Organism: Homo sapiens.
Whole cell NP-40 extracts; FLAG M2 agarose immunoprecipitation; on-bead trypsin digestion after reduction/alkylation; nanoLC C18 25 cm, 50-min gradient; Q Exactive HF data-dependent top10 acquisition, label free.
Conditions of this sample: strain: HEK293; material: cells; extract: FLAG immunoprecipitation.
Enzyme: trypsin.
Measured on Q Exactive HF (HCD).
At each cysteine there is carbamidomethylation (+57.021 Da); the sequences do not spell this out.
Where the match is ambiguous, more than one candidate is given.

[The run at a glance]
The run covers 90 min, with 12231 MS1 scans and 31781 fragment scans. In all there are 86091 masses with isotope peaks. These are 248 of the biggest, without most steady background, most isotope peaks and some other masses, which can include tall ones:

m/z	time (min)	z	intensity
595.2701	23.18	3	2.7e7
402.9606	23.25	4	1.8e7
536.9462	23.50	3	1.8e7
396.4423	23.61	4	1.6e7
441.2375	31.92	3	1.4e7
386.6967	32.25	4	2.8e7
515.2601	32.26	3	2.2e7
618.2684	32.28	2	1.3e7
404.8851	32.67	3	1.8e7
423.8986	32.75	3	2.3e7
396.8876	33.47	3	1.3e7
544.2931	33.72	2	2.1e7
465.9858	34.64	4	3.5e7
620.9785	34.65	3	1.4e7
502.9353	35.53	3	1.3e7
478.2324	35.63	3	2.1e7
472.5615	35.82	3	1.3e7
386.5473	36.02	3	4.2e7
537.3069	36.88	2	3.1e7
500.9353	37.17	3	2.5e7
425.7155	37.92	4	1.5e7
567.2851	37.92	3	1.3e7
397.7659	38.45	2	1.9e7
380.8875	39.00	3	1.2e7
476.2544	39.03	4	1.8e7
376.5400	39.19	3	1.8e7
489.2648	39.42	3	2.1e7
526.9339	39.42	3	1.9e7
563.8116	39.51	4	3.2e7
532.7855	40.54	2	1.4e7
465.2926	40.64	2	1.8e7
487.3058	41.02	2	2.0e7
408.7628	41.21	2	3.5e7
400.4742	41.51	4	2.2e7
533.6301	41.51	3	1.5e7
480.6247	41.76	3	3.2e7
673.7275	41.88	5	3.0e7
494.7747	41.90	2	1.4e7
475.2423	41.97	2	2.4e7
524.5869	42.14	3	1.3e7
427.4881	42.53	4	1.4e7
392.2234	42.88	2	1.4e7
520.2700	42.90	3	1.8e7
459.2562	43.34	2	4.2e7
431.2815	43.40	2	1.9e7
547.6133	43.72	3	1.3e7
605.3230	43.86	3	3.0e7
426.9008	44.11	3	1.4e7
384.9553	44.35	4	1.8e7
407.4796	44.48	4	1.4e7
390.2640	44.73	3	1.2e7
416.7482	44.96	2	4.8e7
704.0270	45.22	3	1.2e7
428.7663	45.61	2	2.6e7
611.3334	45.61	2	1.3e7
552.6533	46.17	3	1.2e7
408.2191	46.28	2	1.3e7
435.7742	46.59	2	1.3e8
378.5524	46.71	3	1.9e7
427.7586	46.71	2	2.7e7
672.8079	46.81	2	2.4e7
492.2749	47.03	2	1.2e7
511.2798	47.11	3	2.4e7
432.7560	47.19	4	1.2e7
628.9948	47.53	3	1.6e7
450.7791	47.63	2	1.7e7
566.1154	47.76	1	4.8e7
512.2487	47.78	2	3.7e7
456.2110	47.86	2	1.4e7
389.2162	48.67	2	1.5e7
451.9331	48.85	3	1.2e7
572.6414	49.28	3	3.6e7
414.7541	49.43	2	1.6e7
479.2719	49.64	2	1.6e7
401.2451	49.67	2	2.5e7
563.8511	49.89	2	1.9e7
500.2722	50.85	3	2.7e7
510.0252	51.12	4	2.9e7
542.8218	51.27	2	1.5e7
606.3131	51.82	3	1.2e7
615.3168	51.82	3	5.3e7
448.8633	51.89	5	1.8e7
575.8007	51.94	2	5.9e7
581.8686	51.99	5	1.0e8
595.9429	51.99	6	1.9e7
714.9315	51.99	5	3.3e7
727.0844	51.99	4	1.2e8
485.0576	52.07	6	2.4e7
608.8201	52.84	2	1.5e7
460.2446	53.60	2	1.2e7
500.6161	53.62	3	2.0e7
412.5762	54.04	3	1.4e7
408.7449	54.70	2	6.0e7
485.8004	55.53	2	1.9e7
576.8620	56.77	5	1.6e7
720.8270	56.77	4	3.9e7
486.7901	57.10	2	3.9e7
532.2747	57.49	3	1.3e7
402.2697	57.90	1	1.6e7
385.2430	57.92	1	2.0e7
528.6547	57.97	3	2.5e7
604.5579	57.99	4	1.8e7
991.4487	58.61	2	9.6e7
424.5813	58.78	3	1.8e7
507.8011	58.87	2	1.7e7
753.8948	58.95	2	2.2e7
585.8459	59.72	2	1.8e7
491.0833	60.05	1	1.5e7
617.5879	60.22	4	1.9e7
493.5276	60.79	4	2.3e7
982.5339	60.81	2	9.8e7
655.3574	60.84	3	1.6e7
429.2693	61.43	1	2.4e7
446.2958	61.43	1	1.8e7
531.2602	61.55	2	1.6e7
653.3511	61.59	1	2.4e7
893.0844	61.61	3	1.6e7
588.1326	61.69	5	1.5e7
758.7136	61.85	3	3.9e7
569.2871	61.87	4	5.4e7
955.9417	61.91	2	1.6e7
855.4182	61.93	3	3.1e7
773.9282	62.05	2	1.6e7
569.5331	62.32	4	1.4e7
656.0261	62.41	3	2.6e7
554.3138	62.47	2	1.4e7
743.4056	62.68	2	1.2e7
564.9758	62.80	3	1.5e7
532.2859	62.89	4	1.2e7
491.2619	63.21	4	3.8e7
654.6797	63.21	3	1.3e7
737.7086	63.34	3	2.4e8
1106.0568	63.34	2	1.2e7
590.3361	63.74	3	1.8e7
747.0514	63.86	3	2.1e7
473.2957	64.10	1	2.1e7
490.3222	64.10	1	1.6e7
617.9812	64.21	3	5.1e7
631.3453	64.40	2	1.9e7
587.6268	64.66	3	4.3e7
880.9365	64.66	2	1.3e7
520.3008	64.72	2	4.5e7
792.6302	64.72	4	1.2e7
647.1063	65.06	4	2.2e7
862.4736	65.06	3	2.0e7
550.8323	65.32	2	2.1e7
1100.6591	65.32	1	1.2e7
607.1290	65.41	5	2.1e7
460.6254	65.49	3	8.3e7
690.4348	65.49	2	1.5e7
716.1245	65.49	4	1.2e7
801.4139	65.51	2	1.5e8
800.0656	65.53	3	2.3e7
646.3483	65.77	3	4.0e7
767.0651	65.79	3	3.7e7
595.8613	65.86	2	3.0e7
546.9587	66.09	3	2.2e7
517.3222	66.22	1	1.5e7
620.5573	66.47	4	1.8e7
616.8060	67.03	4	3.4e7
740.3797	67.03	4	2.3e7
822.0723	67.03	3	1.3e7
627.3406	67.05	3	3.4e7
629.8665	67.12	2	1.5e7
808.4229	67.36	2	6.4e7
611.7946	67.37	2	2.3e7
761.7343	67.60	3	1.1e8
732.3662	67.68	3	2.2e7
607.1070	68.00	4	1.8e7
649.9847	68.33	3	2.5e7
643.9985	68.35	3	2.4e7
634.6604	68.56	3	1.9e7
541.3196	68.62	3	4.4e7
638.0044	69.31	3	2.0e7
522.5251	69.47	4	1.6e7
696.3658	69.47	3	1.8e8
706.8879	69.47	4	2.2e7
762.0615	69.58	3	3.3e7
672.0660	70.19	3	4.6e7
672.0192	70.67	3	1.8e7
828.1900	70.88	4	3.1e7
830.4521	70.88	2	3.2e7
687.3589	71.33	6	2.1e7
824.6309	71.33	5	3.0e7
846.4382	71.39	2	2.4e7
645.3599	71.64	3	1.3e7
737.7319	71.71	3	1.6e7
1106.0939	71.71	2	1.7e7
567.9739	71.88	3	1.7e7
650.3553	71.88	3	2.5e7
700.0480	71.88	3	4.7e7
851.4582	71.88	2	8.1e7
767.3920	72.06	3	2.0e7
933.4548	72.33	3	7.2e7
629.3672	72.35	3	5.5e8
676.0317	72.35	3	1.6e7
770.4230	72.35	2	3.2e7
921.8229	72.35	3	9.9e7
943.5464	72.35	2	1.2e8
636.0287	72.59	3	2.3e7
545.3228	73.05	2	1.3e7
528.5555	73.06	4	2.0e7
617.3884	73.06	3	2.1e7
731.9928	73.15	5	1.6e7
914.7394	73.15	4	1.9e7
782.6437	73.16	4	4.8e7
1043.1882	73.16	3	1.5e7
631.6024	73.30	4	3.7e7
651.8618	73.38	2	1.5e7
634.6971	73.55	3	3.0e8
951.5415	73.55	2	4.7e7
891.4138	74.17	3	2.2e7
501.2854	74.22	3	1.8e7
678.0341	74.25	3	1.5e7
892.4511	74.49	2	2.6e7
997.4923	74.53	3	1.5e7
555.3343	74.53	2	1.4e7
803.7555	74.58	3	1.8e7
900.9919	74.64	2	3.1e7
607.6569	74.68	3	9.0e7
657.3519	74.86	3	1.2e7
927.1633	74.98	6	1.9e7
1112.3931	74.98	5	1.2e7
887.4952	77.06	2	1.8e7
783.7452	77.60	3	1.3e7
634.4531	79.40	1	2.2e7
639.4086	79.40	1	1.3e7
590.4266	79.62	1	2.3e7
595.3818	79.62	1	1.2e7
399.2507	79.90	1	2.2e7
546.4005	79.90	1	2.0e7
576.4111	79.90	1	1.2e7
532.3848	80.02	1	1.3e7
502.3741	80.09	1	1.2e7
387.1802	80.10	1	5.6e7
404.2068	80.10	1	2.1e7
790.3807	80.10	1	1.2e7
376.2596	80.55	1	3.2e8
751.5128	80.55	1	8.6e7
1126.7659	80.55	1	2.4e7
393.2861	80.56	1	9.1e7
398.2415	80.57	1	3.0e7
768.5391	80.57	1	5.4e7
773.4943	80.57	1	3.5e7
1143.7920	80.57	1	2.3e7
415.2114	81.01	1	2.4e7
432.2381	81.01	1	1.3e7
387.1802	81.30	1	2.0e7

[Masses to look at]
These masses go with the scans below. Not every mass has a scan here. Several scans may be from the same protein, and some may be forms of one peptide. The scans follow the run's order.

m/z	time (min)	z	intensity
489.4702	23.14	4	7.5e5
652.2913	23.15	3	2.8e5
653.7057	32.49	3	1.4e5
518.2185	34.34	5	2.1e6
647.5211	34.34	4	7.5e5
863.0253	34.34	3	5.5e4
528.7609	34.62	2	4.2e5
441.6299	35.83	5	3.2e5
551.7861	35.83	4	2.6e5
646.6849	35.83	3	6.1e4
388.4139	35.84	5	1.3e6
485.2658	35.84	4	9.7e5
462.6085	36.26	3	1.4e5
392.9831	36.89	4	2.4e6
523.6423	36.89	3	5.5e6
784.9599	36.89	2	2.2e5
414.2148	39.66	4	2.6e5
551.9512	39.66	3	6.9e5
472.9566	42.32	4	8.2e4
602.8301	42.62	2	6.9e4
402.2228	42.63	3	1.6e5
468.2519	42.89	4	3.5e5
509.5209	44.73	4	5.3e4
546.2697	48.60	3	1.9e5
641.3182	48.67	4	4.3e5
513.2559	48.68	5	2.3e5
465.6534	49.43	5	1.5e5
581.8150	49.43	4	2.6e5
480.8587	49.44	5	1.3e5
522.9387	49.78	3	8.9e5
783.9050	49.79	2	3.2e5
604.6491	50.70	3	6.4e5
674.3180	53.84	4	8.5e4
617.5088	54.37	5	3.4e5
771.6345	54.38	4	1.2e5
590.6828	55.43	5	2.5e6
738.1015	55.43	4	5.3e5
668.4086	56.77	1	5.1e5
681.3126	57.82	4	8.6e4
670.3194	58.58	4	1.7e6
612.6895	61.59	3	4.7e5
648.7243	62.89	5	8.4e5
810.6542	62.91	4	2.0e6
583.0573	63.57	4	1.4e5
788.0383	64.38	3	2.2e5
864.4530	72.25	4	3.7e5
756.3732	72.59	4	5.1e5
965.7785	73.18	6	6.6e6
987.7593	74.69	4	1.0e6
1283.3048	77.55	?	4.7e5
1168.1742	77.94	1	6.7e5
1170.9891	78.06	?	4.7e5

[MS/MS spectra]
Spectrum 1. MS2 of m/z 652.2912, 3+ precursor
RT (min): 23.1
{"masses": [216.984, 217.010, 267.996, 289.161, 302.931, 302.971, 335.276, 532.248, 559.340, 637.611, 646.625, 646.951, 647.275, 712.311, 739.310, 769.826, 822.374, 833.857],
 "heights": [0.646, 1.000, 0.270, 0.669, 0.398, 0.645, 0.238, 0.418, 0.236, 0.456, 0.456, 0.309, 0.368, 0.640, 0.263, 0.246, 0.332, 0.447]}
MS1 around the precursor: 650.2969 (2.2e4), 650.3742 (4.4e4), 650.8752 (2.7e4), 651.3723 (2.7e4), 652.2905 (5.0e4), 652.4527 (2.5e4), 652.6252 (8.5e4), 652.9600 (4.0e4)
Fragment assignments:
y2 289.161
y5 532.248
y6 647.275
y14 2+ 739.310
b8 822.374
b13 2+ 712.311
b16 2+ 833.857
Possible sequences:
* TGRYGATDRSQDDGGENR, probability 90%
From: RNA-binding protein 10 (RBM10, P98175)

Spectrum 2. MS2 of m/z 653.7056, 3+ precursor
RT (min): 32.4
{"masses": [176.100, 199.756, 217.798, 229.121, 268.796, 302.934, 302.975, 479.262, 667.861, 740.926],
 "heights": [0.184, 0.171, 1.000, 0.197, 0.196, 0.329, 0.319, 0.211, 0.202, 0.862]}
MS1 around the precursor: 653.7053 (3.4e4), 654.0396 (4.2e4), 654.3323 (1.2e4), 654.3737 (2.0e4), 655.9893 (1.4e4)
Fragment assignments:
y13 2+ 740.926
b2 229.121
b4 479.262
Possible sequences:
* IDHLSIEKLLIDSVHAR, probability 60%
From: Mediator of RNA polymerase II transcription subunit 14 (MED14, O60244), if the peptide is right

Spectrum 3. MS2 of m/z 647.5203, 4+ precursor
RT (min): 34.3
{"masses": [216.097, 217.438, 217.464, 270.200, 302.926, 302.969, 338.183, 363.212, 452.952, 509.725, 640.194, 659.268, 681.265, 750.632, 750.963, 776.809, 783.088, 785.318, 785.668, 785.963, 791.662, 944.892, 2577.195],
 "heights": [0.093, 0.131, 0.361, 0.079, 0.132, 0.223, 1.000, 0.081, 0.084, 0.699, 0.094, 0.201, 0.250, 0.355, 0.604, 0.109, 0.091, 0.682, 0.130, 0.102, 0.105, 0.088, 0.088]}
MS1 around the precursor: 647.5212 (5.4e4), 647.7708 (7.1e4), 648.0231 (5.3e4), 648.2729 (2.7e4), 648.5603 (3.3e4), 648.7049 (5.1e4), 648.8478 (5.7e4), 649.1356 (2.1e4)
Fragment assignments:
y2 338.183
y7 2+ 509.725
b2 216.097
b12 2+ 659.268
b14 2+ 785.318
b16 2+ 944.892
b19 3+ 750.632
y5-H2O 681.265
b14-NH3 2+ 776.809
b19 3+ iso1 750.963
Possible sequences:
* SQDDGGENRSRDHDYRDMDYR, probability 90%
From: RNA-binding protein 10 (RBM10, P98175)

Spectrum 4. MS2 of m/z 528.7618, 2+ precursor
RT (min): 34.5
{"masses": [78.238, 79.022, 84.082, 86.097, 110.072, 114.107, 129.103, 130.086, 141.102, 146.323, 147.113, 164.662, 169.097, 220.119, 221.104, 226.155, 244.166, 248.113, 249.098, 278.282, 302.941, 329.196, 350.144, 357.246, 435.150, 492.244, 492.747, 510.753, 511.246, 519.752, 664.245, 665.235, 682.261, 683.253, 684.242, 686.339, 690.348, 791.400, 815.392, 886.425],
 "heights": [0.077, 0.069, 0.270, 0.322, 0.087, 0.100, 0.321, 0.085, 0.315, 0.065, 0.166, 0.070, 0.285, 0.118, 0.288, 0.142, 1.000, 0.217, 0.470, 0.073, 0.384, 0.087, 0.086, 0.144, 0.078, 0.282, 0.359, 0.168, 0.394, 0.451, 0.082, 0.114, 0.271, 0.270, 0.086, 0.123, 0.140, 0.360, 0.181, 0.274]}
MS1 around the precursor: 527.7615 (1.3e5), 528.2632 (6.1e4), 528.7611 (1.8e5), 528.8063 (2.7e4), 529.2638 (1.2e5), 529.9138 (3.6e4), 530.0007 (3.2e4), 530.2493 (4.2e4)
Fragment assignments:
y1 147.113
y2 244.166
y3 357.246
y6 690.348
y7 791.400
y1-H2O 129.103
y1-NH3 130.086
y2-H2O 226.155
b2-H2O 248.113
b2-NH3 249.098
b3-NH3 350.144
b6-H2O 682.261
b6-NH3 683.253
prec-H2O 2+ 519.752
int. TSMD 435.150
K-NH3 immonium 84.082
L/I immonium 86.097
H immonium 110.072
Possible sequences:
* QHTSMDLPK, probability 99%
From: RNA-binding protein 10 (RBM10, P98175)

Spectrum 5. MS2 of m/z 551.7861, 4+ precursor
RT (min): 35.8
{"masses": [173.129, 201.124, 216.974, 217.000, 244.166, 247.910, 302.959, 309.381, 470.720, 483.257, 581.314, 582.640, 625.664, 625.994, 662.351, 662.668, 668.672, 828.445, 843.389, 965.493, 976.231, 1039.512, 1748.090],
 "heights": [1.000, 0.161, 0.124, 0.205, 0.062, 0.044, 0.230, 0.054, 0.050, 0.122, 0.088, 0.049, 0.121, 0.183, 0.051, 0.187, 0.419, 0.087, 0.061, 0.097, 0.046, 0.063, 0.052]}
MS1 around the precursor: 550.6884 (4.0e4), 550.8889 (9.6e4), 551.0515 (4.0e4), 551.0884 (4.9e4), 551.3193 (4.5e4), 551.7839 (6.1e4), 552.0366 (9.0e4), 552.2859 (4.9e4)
Fragment assignments:
y7 828.445
y8 965.493
y8 2+ 483.257
y10 2+ 581.314
y15 3+ 582.640
y16 3+ 625.664
y17 3+ 668.672
b2 201.124
a2 173.129
y16 3+ iso1 625.994
Possible sequences:
* SLEEERTPTPVHYRPHGAK, probability 90%
From: Large ribosomal subunit protein bL28m (MRPL28, Q13084)

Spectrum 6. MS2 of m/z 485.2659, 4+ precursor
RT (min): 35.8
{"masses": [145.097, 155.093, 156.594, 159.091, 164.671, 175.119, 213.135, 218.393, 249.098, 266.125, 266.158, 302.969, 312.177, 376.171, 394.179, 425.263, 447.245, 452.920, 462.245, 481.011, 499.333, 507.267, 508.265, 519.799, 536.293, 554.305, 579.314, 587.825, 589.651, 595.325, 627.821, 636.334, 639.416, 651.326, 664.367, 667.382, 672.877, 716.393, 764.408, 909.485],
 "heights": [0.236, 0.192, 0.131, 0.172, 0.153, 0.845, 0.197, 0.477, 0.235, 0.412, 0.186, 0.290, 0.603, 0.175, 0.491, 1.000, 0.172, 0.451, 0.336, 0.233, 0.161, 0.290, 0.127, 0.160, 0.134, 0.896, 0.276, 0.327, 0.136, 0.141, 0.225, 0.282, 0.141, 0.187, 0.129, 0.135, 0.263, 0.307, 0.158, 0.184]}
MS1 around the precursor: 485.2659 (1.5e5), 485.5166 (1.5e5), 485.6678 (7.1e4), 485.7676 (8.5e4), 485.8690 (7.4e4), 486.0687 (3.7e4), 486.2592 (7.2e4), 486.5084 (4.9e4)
Fragment assignments:
y1 175.119
y2 312.177
y2 2+ 156.594
y3 425.263
y3 2+ 213.135
y4 554.305
y5 667.382
y7 909.485
y9 2+ 587.825
y11 2+ 672.877
y12 2+ 716.393
b2 266.125
b3 394.179
b4 507.267
b6 651.326
b7 764.408
b10 2+ 579.314
b11 2+ 636.334
b12 3+ 462.245
y4-H2O 536.293
y11-NH3 2+ 664.367
b2-NH3 249.098
b3-H2O 376.171
b11-NH3 2+ 627.821
prec-NH3 4+ 481.011
int. HKQN 508.265
Possible sequences:
* HQQLSGLHKQNLEIHR, probability 99%
From: RNA-binding protein 10 (RBM10, P98175)

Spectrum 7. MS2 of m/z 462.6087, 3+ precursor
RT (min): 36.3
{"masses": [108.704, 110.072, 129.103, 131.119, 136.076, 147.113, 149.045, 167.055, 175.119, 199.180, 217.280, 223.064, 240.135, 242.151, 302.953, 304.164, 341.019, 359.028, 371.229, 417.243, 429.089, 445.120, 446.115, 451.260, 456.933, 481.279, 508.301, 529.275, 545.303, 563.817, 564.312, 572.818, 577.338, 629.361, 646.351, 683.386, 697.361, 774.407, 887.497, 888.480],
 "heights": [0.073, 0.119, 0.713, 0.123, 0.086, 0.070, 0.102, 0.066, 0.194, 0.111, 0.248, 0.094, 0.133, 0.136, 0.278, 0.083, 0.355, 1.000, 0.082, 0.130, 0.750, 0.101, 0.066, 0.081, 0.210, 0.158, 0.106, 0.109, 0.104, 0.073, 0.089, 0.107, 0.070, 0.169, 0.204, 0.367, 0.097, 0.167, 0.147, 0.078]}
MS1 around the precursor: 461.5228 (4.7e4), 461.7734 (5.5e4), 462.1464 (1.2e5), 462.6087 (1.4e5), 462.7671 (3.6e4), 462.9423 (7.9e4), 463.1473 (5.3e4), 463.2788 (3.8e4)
Fragment assignments:
y1 175.119
y2 304.164
y3 417.243
y4 545.303
y5 646.351
y6 774.407
y7 887.497
y8 2+ 508.301
y9 2+ 572.818
y10 2+ 629.361
b3 371.229
y9-H2O 2+ 563.817
y9-NH3 2+ 564.312
prec-NH3 3+ 456.933
Possible sequences:
* KIEKLQTQLER, probability 99%
From: Protein Daple (CCDC88C, Q9P219)

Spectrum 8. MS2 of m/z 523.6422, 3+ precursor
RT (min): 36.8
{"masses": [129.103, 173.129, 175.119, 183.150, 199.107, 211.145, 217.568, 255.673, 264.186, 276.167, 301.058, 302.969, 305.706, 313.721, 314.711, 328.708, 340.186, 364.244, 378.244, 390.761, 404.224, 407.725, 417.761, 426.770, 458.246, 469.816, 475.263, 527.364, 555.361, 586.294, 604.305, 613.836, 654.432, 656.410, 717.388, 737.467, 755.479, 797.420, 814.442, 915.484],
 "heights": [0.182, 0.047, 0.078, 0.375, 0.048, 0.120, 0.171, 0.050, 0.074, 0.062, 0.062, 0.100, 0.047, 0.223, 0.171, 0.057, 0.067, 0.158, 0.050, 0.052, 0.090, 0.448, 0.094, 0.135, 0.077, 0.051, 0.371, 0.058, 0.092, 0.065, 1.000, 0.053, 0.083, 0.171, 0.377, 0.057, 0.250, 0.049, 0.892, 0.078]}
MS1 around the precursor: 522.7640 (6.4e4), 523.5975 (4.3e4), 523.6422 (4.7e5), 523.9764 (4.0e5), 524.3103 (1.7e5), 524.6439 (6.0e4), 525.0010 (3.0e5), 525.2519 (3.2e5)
Fragment assignments:
y1 175.119
y2 276.167
y3 404.224
y4 475.263
y5 604.305
y6 717.388
y7 814.442
y7 2+ 407.725
y8 915.484
y8 2+ 458.246
b2 2+ 129.103
b5 555.361
b6 654.432
b7 755.479
b7 2+ 378.244
b8 2+ 426.770
y5-H2O 586.294
y7-NH3 797.420
b7-H2O 737.467
b8-H2O 2+ 417.761
a5 527.364
int. PI-CO 183.150
int. TP 199.107
int. PI 211.145
int. PIE 340.186
Possible sequences:
* KKQGIVTPIEAQTR, probability 99%
From: RNA-binding protein 10 (RBM10, P98175)

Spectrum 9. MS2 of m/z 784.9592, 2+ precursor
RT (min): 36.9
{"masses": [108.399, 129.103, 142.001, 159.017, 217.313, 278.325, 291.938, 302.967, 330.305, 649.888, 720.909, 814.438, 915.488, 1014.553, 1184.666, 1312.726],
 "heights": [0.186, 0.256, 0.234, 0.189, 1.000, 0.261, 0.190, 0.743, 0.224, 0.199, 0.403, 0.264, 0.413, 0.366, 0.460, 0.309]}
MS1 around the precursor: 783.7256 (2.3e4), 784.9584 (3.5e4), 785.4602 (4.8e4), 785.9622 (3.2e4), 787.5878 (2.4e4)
Fragment assignments:
y7 814.438
y8 915.488
y9 1014.553
y11 1184.666
y12 1312.726
y13 2+ 720.909
Possible sequences:
* KKQGIVTPIEAQTR, probability 90%
From: RNA-binding protein 10 (RBM10, P98175)

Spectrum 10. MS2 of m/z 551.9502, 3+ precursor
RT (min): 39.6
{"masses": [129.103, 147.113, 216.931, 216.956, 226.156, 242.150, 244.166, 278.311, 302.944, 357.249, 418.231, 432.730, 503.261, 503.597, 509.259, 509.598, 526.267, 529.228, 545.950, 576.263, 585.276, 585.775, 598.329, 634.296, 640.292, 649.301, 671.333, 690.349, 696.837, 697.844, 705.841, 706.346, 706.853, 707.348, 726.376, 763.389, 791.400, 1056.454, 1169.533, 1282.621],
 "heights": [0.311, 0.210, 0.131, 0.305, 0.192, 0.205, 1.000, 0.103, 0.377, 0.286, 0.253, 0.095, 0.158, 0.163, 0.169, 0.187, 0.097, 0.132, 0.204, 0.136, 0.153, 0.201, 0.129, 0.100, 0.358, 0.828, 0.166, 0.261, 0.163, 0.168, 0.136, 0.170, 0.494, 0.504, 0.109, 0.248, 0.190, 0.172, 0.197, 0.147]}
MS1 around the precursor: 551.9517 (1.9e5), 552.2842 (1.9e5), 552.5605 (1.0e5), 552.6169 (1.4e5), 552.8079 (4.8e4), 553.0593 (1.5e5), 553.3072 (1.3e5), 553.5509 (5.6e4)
Compared with scan 4, this peptide measures about 597.32 Da heavier. The peaks in common include that scan's y1, y2, y3, y6 and y7.
Fragment assignments:
y1 147.113
y2 244.166
y3 357.249
y6 690.349
y7 791.400
y11 2+ 671.333
y12 2+ 706.853
y13 2+ 763.389
b3 242.150
b6 598.329
b10 2+ 526.267
b12 2+ 649.301
b13 2+ 705.841
y1-H2O 129.103
y2-H2O 226.156
y12-H2O 2+ 697.844
b12-H2O 2+ 640.292
b13-H2O 2+ 696.837
prec-H2O 3+ 545.950
b13 2+ iso1 706.346
y12 2+ iso1 707.348
Possible sequences:
* GALAERQHTSMDLPK, probability 99%
From: RNA-binding protein 10 (RBM10, P98175)

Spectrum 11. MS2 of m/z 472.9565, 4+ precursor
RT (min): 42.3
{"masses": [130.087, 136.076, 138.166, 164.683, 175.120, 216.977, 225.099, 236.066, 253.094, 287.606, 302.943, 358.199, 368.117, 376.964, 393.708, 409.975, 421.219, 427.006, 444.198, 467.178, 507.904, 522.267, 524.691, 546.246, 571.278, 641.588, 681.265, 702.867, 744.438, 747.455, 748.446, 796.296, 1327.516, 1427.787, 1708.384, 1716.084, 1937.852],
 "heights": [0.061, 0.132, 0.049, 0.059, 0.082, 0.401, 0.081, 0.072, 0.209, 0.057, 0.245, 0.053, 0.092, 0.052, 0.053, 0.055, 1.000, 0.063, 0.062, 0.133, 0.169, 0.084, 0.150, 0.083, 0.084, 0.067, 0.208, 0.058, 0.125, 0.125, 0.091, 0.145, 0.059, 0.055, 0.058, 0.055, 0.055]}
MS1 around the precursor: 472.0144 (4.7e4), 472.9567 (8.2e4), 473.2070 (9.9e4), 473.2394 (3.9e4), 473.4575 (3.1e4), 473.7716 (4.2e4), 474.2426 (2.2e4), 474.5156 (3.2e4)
Fragment assignments:
y1 175.120
y4 522.267
y6 2+ 421.219
y11 3+ 507.904
y12 3+ 546.246
y13 4+ 444.198
b2 253.094
b3 368.117
b7 2+ 467.178
b8 2+ 524.691
a2 225.099
Y immonium 136.076
Possible sequences:
* DHDYRDMDYRSYPR, probability 90%
From: RNA-binding protein 10 (RBM10, P98175)

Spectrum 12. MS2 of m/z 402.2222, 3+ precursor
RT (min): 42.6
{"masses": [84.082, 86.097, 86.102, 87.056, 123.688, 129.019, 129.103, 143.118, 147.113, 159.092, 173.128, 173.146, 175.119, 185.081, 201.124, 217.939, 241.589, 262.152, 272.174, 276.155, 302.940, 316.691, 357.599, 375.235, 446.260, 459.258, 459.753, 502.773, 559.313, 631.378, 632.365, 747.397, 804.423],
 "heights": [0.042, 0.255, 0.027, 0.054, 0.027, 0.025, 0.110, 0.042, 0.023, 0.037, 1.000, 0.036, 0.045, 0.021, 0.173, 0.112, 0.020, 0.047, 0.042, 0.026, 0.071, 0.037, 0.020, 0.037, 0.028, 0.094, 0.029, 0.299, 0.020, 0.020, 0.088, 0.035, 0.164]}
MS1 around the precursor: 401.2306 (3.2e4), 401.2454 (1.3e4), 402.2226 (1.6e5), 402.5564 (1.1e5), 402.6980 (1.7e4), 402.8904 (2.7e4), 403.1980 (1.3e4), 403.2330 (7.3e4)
Fragment assignments:
y1 175.119
y2 262.152
y3 375.235
y5 632.365
y5 2+ 316.691
y6 747.397
y7 804.423
y8 2+ 459.258
y9 2+ 502.773
y10 2+ 559.313
b2 201.124
a2 173.128
K-NH3 immonium 84.082
L/I immonium 86.097
Possible sequences:
* SLSLGDKEISR, probability 99%
From: Synergin gamma (SYNRG, Q9UMZ2)

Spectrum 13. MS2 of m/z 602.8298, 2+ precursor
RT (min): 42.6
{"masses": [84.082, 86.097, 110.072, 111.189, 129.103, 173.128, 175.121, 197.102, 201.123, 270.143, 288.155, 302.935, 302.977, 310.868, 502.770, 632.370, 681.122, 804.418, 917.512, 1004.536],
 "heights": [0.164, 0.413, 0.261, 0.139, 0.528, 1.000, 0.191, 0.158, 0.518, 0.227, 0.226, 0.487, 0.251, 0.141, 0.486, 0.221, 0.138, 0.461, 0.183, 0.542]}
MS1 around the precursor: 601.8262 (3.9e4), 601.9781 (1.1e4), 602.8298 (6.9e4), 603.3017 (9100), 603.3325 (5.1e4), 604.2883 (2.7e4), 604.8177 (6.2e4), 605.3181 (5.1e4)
Same neutral mass as scan 12, in a different charge state and at about the same time. The peaks in common include scan 12's b2, y1, y5, y7 and y9 2+.
Fragment assignments:
y1 175.121
y5 632.370
y7 804.418
y8 917.512
y9 1004.536
y9 2+ 502.770
b2 201.123
b3 288.155
b3-H2O 270.143
a2 173.128
K-NH3 immonium 84.082
L/I immonium 86.097
Possible sequences:
* SLSLGDKEISR, probability 99%
From: Synergin gamma (SYNRG, Q9UMZ2)

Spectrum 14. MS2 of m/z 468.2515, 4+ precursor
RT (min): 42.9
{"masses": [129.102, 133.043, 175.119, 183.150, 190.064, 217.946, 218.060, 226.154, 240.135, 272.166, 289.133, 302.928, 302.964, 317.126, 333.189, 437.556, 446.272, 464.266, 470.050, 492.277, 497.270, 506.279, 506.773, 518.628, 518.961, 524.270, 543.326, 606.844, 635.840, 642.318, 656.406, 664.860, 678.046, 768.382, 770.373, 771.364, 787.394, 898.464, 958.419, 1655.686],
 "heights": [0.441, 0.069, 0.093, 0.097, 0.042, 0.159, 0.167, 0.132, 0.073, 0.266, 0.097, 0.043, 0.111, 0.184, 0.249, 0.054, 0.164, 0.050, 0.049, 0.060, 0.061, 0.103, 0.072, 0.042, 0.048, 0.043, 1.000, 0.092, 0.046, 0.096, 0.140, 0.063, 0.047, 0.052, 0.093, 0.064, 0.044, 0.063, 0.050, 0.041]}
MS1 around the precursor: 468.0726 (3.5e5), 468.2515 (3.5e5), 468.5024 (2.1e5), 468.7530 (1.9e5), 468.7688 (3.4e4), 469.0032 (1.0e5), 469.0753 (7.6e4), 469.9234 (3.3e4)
Fragment assignments:
y1 175.119
y3 333.189
y4 446.272
y5 543.326
y5 2+ 272.166
y6 656.406
y12 2+ 664.860
y14 3+ 518.628
b2 218.060
b3 317.126
b9 958.419
b5-H2O 524.270
a1 133.043
a2 190.064
a3 289.133
int. PK 226.154
y14 3+ iso1 518.961
Possible sequences:
* CGVPKSEAEQKLPLGTR, probability 99%
From: RNA-binding protein 10 (RBM10, P98175)

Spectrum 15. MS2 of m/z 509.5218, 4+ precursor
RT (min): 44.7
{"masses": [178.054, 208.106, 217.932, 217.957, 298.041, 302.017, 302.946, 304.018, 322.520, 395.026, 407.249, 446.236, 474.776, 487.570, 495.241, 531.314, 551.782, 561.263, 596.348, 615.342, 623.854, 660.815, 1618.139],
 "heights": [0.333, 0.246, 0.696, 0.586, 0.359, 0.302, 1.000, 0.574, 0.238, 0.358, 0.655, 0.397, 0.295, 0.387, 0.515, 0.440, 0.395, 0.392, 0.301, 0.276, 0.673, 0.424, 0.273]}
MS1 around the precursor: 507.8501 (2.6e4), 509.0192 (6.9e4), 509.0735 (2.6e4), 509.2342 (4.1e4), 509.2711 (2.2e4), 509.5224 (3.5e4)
Fragment assignments:
y4 446.236
y5 561.263
b9 2+ 474.776
b10 2+ 531.314
b12 2+ 623.854
b12-NH3 2+ 615.342
Possible sequences:
* RAEGPPRLAIQGPEDSPSR via the M+2 peak, probability 90%
From: Myeloid leukemia factor 2 (MLF2, Q15773)

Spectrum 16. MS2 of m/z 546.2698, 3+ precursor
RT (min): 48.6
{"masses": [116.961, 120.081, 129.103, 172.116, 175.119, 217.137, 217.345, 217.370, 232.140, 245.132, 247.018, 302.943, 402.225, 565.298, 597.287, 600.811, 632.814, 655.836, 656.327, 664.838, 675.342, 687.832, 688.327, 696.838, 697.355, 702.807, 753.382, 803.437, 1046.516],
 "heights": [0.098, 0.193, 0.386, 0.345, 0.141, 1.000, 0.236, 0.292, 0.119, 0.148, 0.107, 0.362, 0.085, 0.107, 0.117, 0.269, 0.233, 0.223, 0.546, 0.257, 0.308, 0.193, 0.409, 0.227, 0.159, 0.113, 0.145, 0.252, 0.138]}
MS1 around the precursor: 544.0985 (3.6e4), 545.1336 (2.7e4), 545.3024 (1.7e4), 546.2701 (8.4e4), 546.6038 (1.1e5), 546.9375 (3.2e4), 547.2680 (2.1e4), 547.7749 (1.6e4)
Fragment assignments:
y1 175.119
y2 232.140
y7 675.342
y8 803.437
y8 2+ 402.225
y11 2+ 597.287
y12 2+ 632.814
y13 2+ 696.838
y14 2+ 753.382
b2 245.132
y12-CH4SO 2+ 600.811
y13-CH4SO 2+ 664.838
y13-H2O 2+ 687.832
y13-NH3 2+ 688.327
a2 217.137
Possible sequences:
* MLQAM(+15.99)GWKEGSGLGR, probability 98%
From: RNA-binding protein 10 (RBM10, P98175)

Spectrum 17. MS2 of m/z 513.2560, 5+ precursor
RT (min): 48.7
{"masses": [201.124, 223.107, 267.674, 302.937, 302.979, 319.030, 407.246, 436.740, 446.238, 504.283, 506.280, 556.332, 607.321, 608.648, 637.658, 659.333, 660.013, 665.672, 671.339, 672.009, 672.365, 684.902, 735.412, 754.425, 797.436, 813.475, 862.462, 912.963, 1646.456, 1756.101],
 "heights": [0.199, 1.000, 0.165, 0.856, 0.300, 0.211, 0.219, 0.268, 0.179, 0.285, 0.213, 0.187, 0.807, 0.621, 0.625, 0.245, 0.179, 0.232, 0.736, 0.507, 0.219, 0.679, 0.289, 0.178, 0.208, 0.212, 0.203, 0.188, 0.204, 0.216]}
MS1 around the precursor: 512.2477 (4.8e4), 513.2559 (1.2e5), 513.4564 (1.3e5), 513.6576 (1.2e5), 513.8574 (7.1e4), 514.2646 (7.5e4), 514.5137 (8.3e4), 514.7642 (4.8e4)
Fragment assignments:
y4 506.280
y5 607.321
y6 735.412
y7 2+ 436.740
y11 2+ 672.365
y15 3+ 608.648
y16 3+ 637.658
y17 3+ 671.339
Possible sequences:
* GSSYGVTSTESYKETLHKTMVTR, probability 90%
From: RNA-binding protein 10 (RBM10, P98175)

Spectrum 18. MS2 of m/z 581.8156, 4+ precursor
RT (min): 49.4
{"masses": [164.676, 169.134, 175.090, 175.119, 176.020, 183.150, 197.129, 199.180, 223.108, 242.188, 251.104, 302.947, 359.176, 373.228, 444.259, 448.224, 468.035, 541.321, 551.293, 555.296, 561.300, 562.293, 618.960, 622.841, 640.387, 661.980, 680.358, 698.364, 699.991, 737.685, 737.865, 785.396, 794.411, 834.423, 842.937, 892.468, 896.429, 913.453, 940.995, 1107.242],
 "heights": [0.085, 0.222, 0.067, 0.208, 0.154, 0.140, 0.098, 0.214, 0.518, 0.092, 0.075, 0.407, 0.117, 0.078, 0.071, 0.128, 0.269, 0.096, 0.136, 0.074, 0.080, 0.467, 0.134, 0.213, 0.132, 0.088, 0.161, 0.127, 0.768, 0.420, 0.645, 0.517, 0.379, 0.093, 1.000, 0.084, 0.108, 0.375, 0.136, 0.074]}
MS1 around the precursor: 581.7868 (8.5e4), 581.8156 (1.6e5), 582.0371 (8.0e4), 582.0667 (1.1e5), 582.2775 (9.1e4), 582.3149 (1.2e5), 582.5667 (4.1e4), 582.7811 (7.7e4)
Fragment assignments:
y1 175.119
y11 2+ 622.841
y12 2+ 680.358
y13 2+ 737.865
y14 2+ 794.411
y15 2+ 842.937
y15 3+ 562.293
y16 2+ 892.468
y17 2+ 940.995
b2 242.188
b3 373.228
b4 444.259
b5 541.321
b6 640.387
y14-H2O 2+ 785.396
y15-NH3 2+ 834.423
int. PV-CO 169.134
int. PV 197.129
Possible sequences:
* LKMAPVPLDDSNRPASLTKDR, probability 99%
From: Bcl-2-associated transcription factor 1 (BCLAF1, Q9NYF8)

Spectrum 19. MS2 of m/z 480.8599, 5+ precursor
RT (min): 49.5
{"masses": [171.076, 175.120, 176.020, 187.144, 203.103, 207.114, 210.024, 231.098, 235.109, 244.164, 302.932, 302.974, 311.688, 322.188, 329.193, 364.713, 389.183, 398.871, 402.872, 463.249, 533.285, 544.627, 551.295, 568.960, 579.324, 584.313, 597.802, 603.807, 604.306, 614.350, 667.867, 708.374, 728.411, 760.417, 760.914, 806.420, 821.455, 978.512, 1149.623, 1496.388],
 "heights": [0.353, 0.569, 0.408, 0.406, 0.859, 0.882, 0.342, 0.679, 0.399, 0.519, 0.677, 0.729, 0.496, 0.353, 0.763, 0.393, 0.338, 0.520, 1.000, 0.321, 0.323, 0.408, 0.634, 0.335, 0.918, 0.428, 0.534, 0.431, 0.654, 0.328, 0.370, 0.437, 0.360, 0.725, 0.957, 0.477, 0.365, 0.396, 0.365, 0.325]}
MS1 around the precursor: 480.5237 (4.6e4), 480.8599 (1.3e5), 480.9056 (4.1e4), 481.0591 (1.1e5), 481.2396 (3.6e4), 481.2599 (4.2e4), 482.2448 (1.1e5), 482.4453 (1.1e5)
Fragment assignments:
y1 175.120
y4 579.324
y5 708.374
y6 821.455
y9 1149.623
y11 2+ 667.867
y13 2+ 760.417
b3 322.188
b5 551.295
b5-H2O 533.285
y13 2+ iso1 760.914
Possible sequences:
* ALHQTVTEANGKLSQLEFEKR via the M+1 peak, probability 90%
From: Protein Daple (CCDC88C, Q9P219)

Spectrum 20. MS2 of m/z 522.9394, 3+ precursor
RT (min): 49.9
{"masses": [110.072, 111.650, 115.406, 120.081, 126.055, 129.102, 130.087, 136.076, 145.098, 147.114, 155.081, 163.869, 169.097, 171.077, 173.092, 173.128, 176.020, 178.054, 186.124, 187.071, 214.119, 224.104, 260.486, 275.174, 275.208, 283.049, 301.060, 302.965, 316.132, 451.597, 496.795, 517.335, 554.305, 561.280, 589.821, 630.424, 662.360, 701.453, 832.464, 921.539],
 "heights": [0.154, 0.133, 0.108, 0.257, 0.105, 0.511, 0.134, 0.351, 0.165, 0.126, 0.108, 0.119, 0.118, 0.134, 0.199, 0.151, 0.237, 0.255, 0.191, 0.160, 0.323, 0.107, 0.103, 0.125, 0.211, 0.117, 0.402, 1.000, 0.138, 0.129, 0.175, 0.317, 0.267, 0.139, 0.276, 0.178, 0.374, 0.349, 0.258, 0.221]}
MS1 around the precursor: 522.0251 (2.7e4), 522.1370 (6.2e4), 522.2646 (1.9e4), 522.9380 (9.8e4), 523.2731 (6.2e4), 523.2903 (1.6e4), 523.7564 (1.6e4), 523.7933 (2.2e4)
Fragment assignments:
y1 147.114
y2 275.208
y4 517.335
y5 630.424
y6 701.453
y8 921.539
y9 2+ 496.795
y10 2+ 554.305
y11 2+ 589.821
y1-H2O 129.102
y1-NH3 130.087
Y immonium 136.076
Possible sequences:
* ESATADAGYAILEKK, probability 99%
From: RNA-binding protein 10 (RBM10, P98175)

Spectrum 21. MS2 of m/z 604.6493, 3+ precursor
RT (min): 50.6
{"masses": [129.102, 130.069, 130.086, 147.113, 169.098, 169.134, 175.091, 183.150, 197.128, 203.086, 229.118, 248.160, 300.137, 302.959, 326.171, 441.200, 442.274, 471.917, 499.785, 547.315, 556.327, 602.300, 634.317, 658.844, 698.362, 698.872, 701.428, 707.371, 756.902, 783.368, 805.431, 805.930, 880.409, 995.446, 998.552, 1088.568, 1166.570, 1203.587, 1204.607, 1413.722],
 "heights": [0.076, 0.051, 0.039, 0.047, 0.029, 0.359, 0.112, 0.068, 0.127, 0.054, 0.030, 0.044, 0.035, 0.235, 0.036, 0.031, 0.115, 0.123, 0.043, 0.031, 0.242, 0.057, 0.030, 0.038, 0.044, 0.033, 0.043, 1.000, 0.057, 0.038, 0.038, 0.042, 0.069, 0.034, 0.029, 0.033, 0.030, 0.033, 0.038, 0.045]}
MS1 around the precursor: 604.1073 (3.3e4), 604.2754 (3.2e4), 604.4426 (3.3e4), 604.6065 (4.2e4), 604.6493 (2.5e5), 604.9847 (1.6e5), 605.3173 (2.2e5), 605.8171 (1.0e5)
Fragment assignments:
y1 147.113
y2 248.160
y10 1088.568
y11 1203.587
y11 2+ 602.300
y12 2+ 658.844
y13 1413.722
y13 2+ 707.371
y14 2+ 756.902
y15 2+ 805.431
b2 203.086
b3 300.137
y1-H2O 129.102
y1-NH3 130.086
y13-H2O 2+ 698.362
a2 175.091
int. AP 169.098
int. PV-CO 169.134
int. PV 197.128
int. LD 229.118
int. PLD 326.171
int. PLDD 441.200
y15 2+ iso1 805.930
Possible sequences:
* MAPVPLDDSNRPASLTK, probability 99%
From: Bcl-2-associated transcription factor 1 (BCLAF1, Q9NYF8)

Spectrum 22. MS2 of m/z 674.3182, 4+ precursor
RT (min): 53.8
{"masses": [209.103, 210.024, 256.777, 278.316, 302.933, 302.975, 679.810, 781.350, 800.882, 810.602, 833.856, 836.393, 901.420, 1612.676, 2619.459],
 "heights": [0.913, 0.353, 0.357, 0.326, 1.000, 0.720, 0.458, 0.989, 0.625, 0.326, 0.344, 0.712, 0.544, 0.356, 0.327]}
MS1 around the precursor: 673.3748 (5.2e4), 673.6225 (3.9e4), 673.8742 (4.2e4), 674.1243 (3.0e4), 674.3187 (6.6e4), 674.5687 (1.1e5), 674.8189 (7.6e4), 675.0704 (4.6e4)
Fragment assignments:
y10 2+ 679.810
y12 2+ 800.882
y13 2+ 836.393
b2 209.103
b7 781.350
Possible sequences:
* AHLSENELEALEKNDMEQM(+15.99)KYR, probability 30%
* AHLSENELEALEKNDM(+15.99)EQMKYR, probability 30%
Same sequence; the site is what is uncertain.
From: RNA-binding protein 10 (RBM10, P98175), if the peptide is right

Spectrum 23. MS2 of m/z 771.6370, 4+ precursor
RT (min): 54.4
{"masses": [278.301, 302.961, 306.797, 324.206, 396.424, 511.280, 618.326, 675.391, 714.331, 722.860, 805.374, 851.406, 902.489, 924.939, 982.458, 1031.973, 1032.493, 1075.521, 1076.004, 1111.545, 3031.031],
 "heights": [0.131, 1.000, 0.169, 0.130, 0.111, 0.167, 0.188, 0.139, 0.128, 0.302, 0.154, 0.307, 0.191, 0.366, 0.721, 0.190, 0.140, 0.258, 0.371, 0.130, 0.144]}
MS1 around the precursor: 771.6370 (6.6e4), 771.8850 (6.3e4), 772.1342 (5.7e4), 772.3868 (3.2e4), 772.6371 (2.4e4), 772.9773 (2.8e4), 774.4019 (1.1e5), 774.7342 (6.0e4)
Fragment assignments:
y8 805.374
y14 2+ 722.860
y16 2+ 851.406
y17 2+ 924.939
y18 2+ 982.458
y19 2+ 1031.973
y20 2+ 1075.521
b6 675.391
b10 2+ 511.280
b12 2+ 618.326
Possible sequences:
* RKYGGISTASVDFEQPTRDGLGSDNIGSR, probability 90%
From: RNA-binding protein 10 (RBM10, P98175)

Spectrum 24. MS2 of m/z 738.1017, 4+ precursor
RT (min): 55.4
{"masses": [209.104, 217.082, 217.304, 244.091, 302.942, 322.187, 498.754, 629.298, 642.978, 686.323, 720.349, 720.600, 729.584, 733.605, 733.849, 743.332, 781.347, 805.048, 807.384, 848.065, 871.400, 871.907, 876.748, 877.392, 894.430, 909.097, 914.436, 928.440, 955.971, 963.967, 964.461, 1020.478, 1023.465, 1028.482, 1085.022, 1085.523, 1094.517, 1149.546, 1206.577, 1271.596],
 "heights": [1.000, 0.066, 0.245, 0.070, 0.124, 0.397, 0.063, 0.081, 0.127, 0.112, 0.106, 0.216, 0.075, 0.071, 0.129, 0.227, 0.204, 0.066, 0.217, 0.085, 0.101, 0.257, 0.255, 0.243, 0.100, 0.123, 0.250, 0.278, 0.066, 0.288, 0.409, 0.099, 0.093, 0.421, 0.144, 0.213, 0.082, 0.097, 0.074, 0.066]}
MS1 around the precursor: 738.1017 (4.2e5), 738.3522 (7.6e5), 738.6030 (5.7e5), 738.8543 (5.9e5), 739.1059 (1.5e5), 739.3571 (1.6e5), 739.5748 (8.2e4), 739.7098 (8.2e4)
Fragment assignments:
y7 2+ 498.754
y10 2+ 686.323
y11 2+ 743.332
y12 2+ 807.384
y13 2+ 871.907
y14 2+ 928.440
y15 2+ 963.967
y15 3+ 642.978
y16 2+ 1028.482
y17 2+ 1085.022
y18 2+ 1149.546
y19 2+ 1206.577
y21 3+ 876.748
y22 3+ 914.436
b2 209.104
b3 322.187
b7 781.347
b8 894.430
b9 1023.465
b10 1094.517
b8-NH3 877.392
prec-H2O 4+ 733.605
prec-NH3 4+ 733.849
int. SE 217.082
int. EN 244.091
y15 2+ iso1 964.461
y17 2+ iso1 1085.523
Possible sequences:
* AHLSENELEALEKNDMEQMKYRDR, probability 99%
From: RNA-binding protein 10 (RBM10, P98175)

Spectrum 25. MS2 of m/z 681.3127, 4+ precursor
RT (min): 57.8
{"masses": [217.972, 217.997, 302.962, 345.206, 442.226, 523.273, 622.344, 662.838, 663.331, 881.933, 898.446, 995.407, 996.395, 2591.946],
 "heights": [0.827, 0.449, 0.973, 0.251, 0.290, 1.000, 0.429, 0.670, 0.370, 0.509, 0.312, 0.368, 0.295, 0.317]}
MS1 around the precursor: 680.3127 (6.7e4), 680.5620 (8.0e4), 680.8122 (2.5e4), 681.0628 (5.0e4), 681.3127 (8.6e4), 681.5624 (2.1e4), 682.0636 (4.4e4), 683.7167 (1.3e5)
Fragment assignments:
y4 523.273
y5 622.344
y7 898.446
y11 2+ 662.838
y11 3+ 442.226
b9 995.407
Possible sequences:
* TKGYNSDDNLCEPSLEFEVPNHR via the M+1 peak, probability 60%
From: Protein Daple (CCDC88C, Q9P219), if the peptide is right

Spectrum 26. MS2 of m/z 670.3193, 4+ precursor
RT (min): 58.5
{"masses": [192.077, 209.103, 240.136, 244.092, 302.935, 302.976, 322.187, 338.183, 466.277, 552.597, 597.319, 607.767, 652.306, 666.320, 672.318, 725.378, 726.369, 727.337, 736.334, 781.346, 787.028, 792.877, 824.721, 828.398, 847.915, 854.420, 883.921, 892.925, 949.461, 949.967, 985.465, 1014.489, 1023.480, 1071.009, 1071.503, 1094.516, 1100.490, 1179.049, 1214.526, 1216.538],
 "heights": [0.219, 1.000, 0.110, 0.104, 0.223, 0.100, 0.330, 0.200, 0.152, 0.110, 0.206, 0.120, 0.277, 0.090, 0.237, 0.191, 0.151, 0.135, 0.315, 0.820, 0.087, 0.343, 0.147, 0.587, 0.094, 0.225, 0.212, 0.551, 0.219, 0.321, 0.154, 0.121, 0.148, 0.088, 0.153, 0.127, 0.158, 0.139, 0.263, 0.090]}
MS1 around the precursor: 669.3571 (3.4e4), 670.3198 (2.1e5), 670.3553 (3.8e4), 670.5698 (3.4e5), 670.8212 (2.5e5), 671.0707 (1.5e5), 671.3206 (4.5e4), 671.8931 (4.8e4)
Compared with scan 24, this peptide measures about 271.13 Da lighter. Shared peaks include that scan's b2, b3, b7, b9 and b10. Moved by the same mass, divided by the ion's charge: that scan's y11 2+ to 607.767 (y9 2+ here), y13 2+ to 736.334 (y11 2+ here), y14 2+ to 792.877 (y12 2+ here), y15 2+ to 828.398 (y13 2+ here), y15 3+ to 552.597 (y13 3+ here).
Fragment assignments:
y2 338.183
y3 466.277
y4 597.319
y5 725.378
y6 854.420
y7 985.465
y8 1100.490
y9 1214.526
y9 2+ 607.767
y11 2+ 736.334
y12 2+ 792.877
y13 2+ 828.398
y13 3+ 552.597
y14 2+ 892.925
y15 2+ 949.461
y17 2+ 1071.009
y19 2+ 1179.049
b2 209.103
b3 322.187
b6 652.306
b7 781.346
b9 1023.480
b10 1094.516
y11-H2O 2+ 727.337
y14-H2O 2+ 883.921
int. EN 244.092
y15 2+ iso1 949.967
y17 2+ iso1 1071.503
Possible sequences:
* AHLSENELEALEKNDMEQMKYR, probability 99%
From: RNA-binding protein 10 (RBM10, P98175)

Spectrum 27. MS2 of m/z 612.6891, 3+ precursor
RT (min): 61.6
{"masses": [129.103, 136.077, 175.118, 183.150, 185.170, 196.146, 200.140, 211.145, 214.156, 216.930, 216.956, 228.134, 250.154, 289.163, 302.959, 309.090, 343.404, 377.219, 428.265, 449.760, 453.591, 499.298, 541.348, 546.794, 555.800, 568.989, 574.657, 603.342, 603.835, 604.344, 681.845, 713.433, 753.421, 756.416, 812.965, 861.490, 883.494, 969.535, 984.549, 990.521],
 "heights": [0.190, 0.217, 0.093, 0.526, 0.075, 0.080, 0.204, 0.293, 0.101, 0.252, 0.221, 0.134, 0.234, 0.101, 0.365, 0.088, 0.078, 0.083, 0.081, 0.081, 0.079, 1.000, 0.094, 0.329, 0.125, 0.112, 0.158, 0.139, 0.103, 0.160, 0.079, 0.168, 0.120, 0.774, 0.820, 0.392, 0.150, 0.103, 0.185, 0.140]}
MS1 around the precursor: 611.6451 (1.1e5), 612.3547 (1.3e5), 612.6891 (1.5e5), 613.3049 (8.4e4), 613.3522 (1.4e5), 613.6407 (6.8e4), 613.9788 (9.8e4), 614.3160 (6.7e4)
Fragment assignments:
y1 175.118
y3 289.163
y5 499.298
y5 2+ 250.154
y7 713.433
y14 2+ 756.416
y15 2+ 812.965
y16 2+ 861.490
b2 211.145
b11-H2O 2+ 603.342
b11-NH3 2+ 603.835
a2 183.150
int. LGG 228.134
int. LGTR 428.265
Possible sequences:
* LPLGTRLDQQTLPLGGR via the M+1 peak, probability 99%
From: RNA-binding protein 10 (RBM10, P98175)

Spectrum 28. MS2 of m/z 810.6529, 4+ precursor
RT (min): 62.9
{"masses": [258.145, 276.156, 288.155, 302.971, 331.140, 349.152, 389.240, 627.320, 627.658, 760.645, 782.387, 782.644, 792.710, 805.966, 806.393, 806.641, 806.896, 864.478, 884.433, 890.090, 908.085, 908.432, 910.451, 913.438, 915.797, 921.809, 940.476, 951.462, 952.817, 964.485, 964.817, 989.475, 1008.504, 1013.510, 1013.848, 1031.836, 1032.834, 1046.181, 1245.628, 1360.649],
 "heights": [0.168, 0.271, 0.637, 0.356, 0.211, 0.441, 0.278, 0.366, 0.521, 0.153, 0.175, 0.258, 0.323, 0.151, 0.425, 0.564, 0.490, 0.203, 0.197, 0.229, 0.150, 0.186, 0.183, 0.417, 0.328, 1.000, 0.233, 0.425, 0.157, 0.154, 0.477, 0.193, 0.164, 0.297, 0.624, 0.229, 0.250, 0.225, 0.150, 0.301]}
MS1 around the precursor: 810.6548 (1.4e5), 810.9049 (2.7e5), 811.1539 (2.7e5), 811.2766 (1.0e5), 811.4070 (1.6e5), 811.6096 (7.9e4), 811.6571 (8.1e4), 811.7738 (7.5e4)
Fragment assignments:
y2 276.156
y3 389.240
y8 864.478
y17 2+ 940.476
y17 3+ 627.320
y25 3+ 921.809
y26 3+ 964.485
y27 3+ 1013.510
b3 349.152
b11 1245.628
b12 1360.649
b21 3+ 792.710
b25 3+ 913.438
b28 3+ 1031.836
y2-H2O 258.145
y18-NH3 2+ 989.475
b3-H2O 331.140
prec-NH3 4+ 806.393
int. ISS 288.155
y17 3+ iso1 627.658
prec-NH3 4+ iso1 806.641
prec-NH3 4+ iso2 806.896
y26 3+ iso1 964.817
y27 3+ iso1 1013.848
Possible sequences:
* NSFQPISSLRDDERRESATADAGYAILEK, probability 90%
From: RNA-binding protein 10 (RBM10, P98175)

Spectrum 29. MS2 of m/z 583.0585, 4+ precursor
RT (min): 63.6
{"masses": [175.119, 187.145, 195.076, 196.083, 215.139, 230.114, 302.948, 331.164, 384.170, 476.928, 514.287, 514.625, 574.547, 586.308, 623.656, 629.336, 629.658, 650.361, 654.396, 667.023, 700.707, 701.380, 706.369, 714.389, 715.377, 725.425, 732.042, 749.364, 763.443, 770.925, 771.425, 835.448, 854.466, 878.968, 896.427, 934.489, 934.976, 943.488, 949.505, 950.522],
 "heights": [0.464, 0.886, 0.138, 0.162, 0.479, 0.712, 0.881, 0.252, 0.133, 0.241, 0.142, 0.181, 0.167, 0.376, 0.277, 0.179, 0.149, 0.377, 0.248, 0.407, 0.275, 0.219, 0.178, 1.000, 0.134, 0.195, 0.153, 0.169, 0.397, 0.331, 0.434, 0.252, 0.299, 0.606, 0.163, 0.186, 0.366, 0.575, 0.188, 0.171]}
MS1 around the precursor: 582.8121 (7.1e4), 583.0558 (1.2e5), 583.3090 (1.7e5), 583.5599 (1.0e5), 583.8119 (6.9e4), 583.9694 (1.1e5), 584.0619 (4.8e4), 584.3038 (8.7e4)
Fragment assignments:
y1 175.119
y5 3+ 215.139
y12 2+ 714.389
y13 2+ 770.925
y13 3+ 514.287
y14 2+ 835.448
y15 2+ 878.968
y15 3+ 586.308
y16 2+ 943.488
y16 3+ 629.336
y17 3+ 667.023
y18 3+ 700.707
b2 230.114
b3 331.164
y16-H2O 2+ 934.489
y16-NH3 2+ 934.976
y13 3+ iso1 514.625
y13 2+ iso1 771.425
Possible sequences:
* TQTLESELGELEAERQALRR, probability 90%
From: Protein Daple (CCDC88C, Q9P219)

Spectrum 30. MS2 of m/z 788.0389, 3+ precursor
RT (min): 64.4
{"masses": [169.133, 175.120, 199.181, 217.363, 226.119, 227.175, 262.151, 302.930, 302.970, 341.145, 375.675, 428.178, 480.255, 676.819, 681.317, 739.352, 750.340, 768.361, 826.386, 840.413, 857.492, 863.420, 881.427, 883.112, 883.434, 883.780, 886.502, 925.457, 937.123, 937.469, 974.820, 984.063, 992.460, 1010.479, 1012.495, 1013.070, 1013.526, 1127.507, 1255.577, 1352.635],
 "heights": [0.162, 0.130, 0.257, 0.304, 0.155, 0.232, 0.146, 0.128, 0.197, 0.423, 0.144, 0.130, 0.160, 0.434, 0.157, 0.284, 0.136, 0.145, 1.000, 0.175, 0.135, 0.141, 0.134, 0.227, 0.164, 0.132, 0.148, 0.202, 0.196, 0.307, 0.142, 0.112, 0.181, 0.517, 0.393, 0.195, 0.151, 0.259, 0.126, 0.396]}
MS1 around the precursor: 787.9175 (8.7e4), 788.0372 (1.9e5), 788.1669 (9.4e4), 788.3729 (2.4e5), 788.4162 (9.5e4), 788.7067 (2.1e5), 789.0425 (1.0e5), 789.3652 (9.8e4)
Fragment assignments:
y1 175.120
y2 262.151
y4 480.255
y6 739.352
y7 826.386
y8 925.457
y9 1012.495
y10 1127.507
y12 1255.577
y13 1352.635
y13 2+ 676.819
b8 681.317
b9 768.361
b10 881.427
b11 1010.479
b9-H2O 750.340
b10-H2O 863.420
b11-H2O 992.460
int. AGP 226.119
int. PGAD 341.145
int. PGADS 428.178
Possible sequences:
* PTGAGPEASLEPGADSVSMQAFSR, probability 99%
From: RNA-binding protein 10 (RBM10, P98175)

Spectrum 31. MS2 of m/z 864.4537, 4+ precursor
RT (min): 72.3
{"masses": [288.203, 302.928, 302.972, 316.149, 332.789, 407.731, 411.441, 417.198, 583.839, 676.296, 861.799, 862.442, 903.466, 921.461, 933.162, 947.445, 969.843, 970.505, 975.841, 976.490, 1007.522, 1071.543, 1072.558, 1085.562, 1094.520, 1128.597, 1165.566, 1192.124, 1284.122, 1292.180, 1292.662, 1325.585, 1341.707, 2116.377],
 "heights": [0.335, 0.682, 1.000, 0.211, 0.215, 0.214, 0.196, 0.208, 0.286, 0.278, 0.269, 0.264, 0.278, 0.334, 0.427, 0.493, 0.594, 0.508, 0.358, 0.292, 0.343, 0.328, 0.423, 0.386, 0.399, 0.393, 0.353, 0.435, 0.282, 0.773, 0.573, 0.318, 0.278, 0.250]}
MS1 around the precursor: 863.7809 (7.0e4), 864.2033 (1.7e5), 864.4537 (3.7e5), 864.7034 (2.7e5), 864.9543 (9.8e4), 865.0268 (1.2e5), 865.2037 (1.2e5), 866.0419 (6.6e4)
Fragment assignments:
y2 288.203
y9 1072.558
y18 2+ 1071.543
y20 2+ 1192.124
y22 2+ 1292.180
y22 3+ 861.799
y23 2+ 1341.707
b3 316.149
b4 417.198
Possible sequences:
* SLDTLQNVSLQLEGLERDNKQLDAENLELR via the M+1 peak, probability 90%
From: Protein Daple (CCDC88C, Q9P219)

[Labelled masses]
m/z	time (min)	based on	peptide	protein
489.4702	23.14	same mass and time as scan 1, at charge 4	TGRYGATDRSQDDGGENR	RBM10
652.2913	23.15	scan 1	TGRYGATDRSQDDGGENR	RBM10
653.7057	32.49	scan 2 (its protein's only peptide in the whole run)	IDHLSIEKLLIDSVHAR (uncertain)	MED14, if the peptide is right (rests on one peptide)
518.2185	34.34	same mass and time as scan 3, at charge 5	SQDDGGENRSRDHDYRDMDYR	RBM10
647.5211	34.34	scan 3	SQDDGGENRSRDHDYRDMDYR	RBM10
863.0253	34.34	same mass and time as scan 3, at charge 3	SQDDGGENRSRDHDYRDMDYR	RBM10
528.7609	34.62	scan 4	QHTSMDLPK	RBM10
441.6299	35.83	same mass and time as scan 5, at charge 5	SLEEERTPTPVHYRPHGAK	MRPL28
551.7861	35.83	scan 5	SLEEERTPTPVHYRPHGAK	MRPL28
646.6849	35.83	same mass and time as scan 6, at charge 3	HQQLSGLHKQNLEIHR	RBM10
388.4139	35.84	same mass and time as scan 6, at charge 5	HQQLSGLHKQNLEIHR	RBM10
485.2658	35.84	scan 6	HQQLSGLHKQNLEIHR	RBM10
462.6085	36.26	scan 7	KIEKLQTQLER	CCDC88C
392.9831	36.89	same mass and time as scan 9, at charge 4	KKQGIVTPIEAQTR	RBM10
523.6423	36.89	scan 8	KKQGIVTPIEAQTR	RBM10
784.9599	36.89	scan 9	KKQGIVTPIEAQTR	RBM10
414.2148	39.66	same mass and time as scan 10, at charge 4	GALAERQHTSMDLPK	RBM10
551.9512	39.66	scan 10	GALAERQHTSMDLPK	RBM10
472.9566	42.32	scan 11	DHDYRDMDYRSYPR	RBM10
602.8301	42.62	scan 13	SLSLGDKEISR	SYNRG
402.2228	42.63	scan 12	SLSLGDKEISR	SYNRG
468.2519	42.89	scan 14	CGVPKSEAEQKLPLGTR	RBM10
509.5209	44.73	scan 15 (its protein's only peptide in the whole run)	RAEGPPRLAIQGPEDSPSR via the M+2 peak	MLF2 (rests on one peptide)
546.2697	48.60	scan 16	MLQAM(+15.99)GWKEGSGLGR	RBM10
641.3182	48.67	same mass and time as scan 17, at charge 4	GSSYGVTSTESYKETLHKTMVTR	RBM10
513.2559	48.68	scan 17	GSSYGVTSTESYKETLHKTMVTR	RBM10
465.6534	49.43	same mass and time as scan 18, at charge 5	LKMAPVPLDDSNRPASLTKDR	BCLAF1
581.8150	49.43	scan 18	LKMAPVPLDDSNRPASLTKDR	BCLAF1
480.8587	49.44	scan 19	ALHQTVTEANGKLSQLEFEKR via the M+1 peak	CCDC88C
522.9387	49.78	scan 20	ESATADAGYAILEKK	RBM10
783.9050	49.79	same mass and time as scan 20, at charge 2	ESATADAGYAILEKK	RBM10
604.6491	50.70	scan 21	MAPVPLDDSNRPASLTK	BCLAF1
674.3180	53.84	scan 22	AHLSENELEALEKNDMEQM(+15.99)KYR (only a guess)	RBM10, if the peptide is right
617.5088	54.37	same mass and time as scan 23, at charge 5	RKYGGISTASVDFEQPTRDGLGSDNIGSR	RBM10
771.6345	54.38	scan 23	RKYGGISTASVDFEQPTRDGLGSDNIGSR	RBM10
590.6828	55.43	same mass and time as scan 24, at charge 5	AHLSENELEALEKNDMEQMKYRDR	RBM10
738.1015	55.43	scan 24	AHLSENELEALEKNDMEQMKYRDR	RBM10
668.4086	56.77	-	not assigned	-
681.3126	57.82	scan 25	TKGYNSDDNLCEPSLEFEVPNHR via the M+1 peak (uncertain)	CCDC88C, if the peptide is right
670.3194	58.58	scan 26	AHLSENELEALEKNDMEQMKYR	RBM10
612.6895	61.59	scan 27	LPLGTRLDQQTLPLGGR via the M+1 peak	RBM10
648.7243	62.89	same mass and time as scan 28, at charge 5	NSFQPISSLRDDERRESATADAGYAILEK	RBM10
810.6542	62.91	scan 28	NSFQPISSLRDDERRESATADAGYAILEK	RBM10
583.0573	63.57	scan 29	TQTLESELGELEAERQALRR	CCDC88C
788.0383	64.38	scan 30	PTGAGPEASLEPGADSVSMQAFSR	RBM10
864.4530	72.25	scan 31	SLDTLQNVSLQLEGLERDNKQLDAENLELR via the M+1 peak	CCDC88C
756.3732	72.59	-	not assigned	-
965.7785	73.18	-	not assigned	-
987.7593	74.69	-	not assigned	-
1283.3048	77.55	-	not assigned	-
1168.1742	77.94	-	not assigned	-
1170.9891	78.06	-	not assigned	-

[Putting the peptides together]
- Scans 1, 3, 4, 6, 8, 9, 10, 11, 14, 16, 17, 20, 23, 24, 26, 27, 28 and 30: 17 peptides of RNA-binding protein 10 (RBM10, P98175). These scans cover residues 13-46, 236-263, 475-498, 671-715, 777-792, 794-817, 836-893 and 903-925 of its 930 residues. Scan 22 may belong here too.
- Scans 7, 19, 29 and 31: 4 peptides of Protein Daple (CCDC88C, Q9P219). These scans cover residues 509-519, 594-614, 681-710 and 782-801 of its 2028 residues. Scan 25 may belong here too.
- Scans 18 and 21: 2 peptides of Bcl-2-associated transcription factor 1 (BCLAF1, Q9NYF8). These scans cover residues 549-569 of its 920 residues.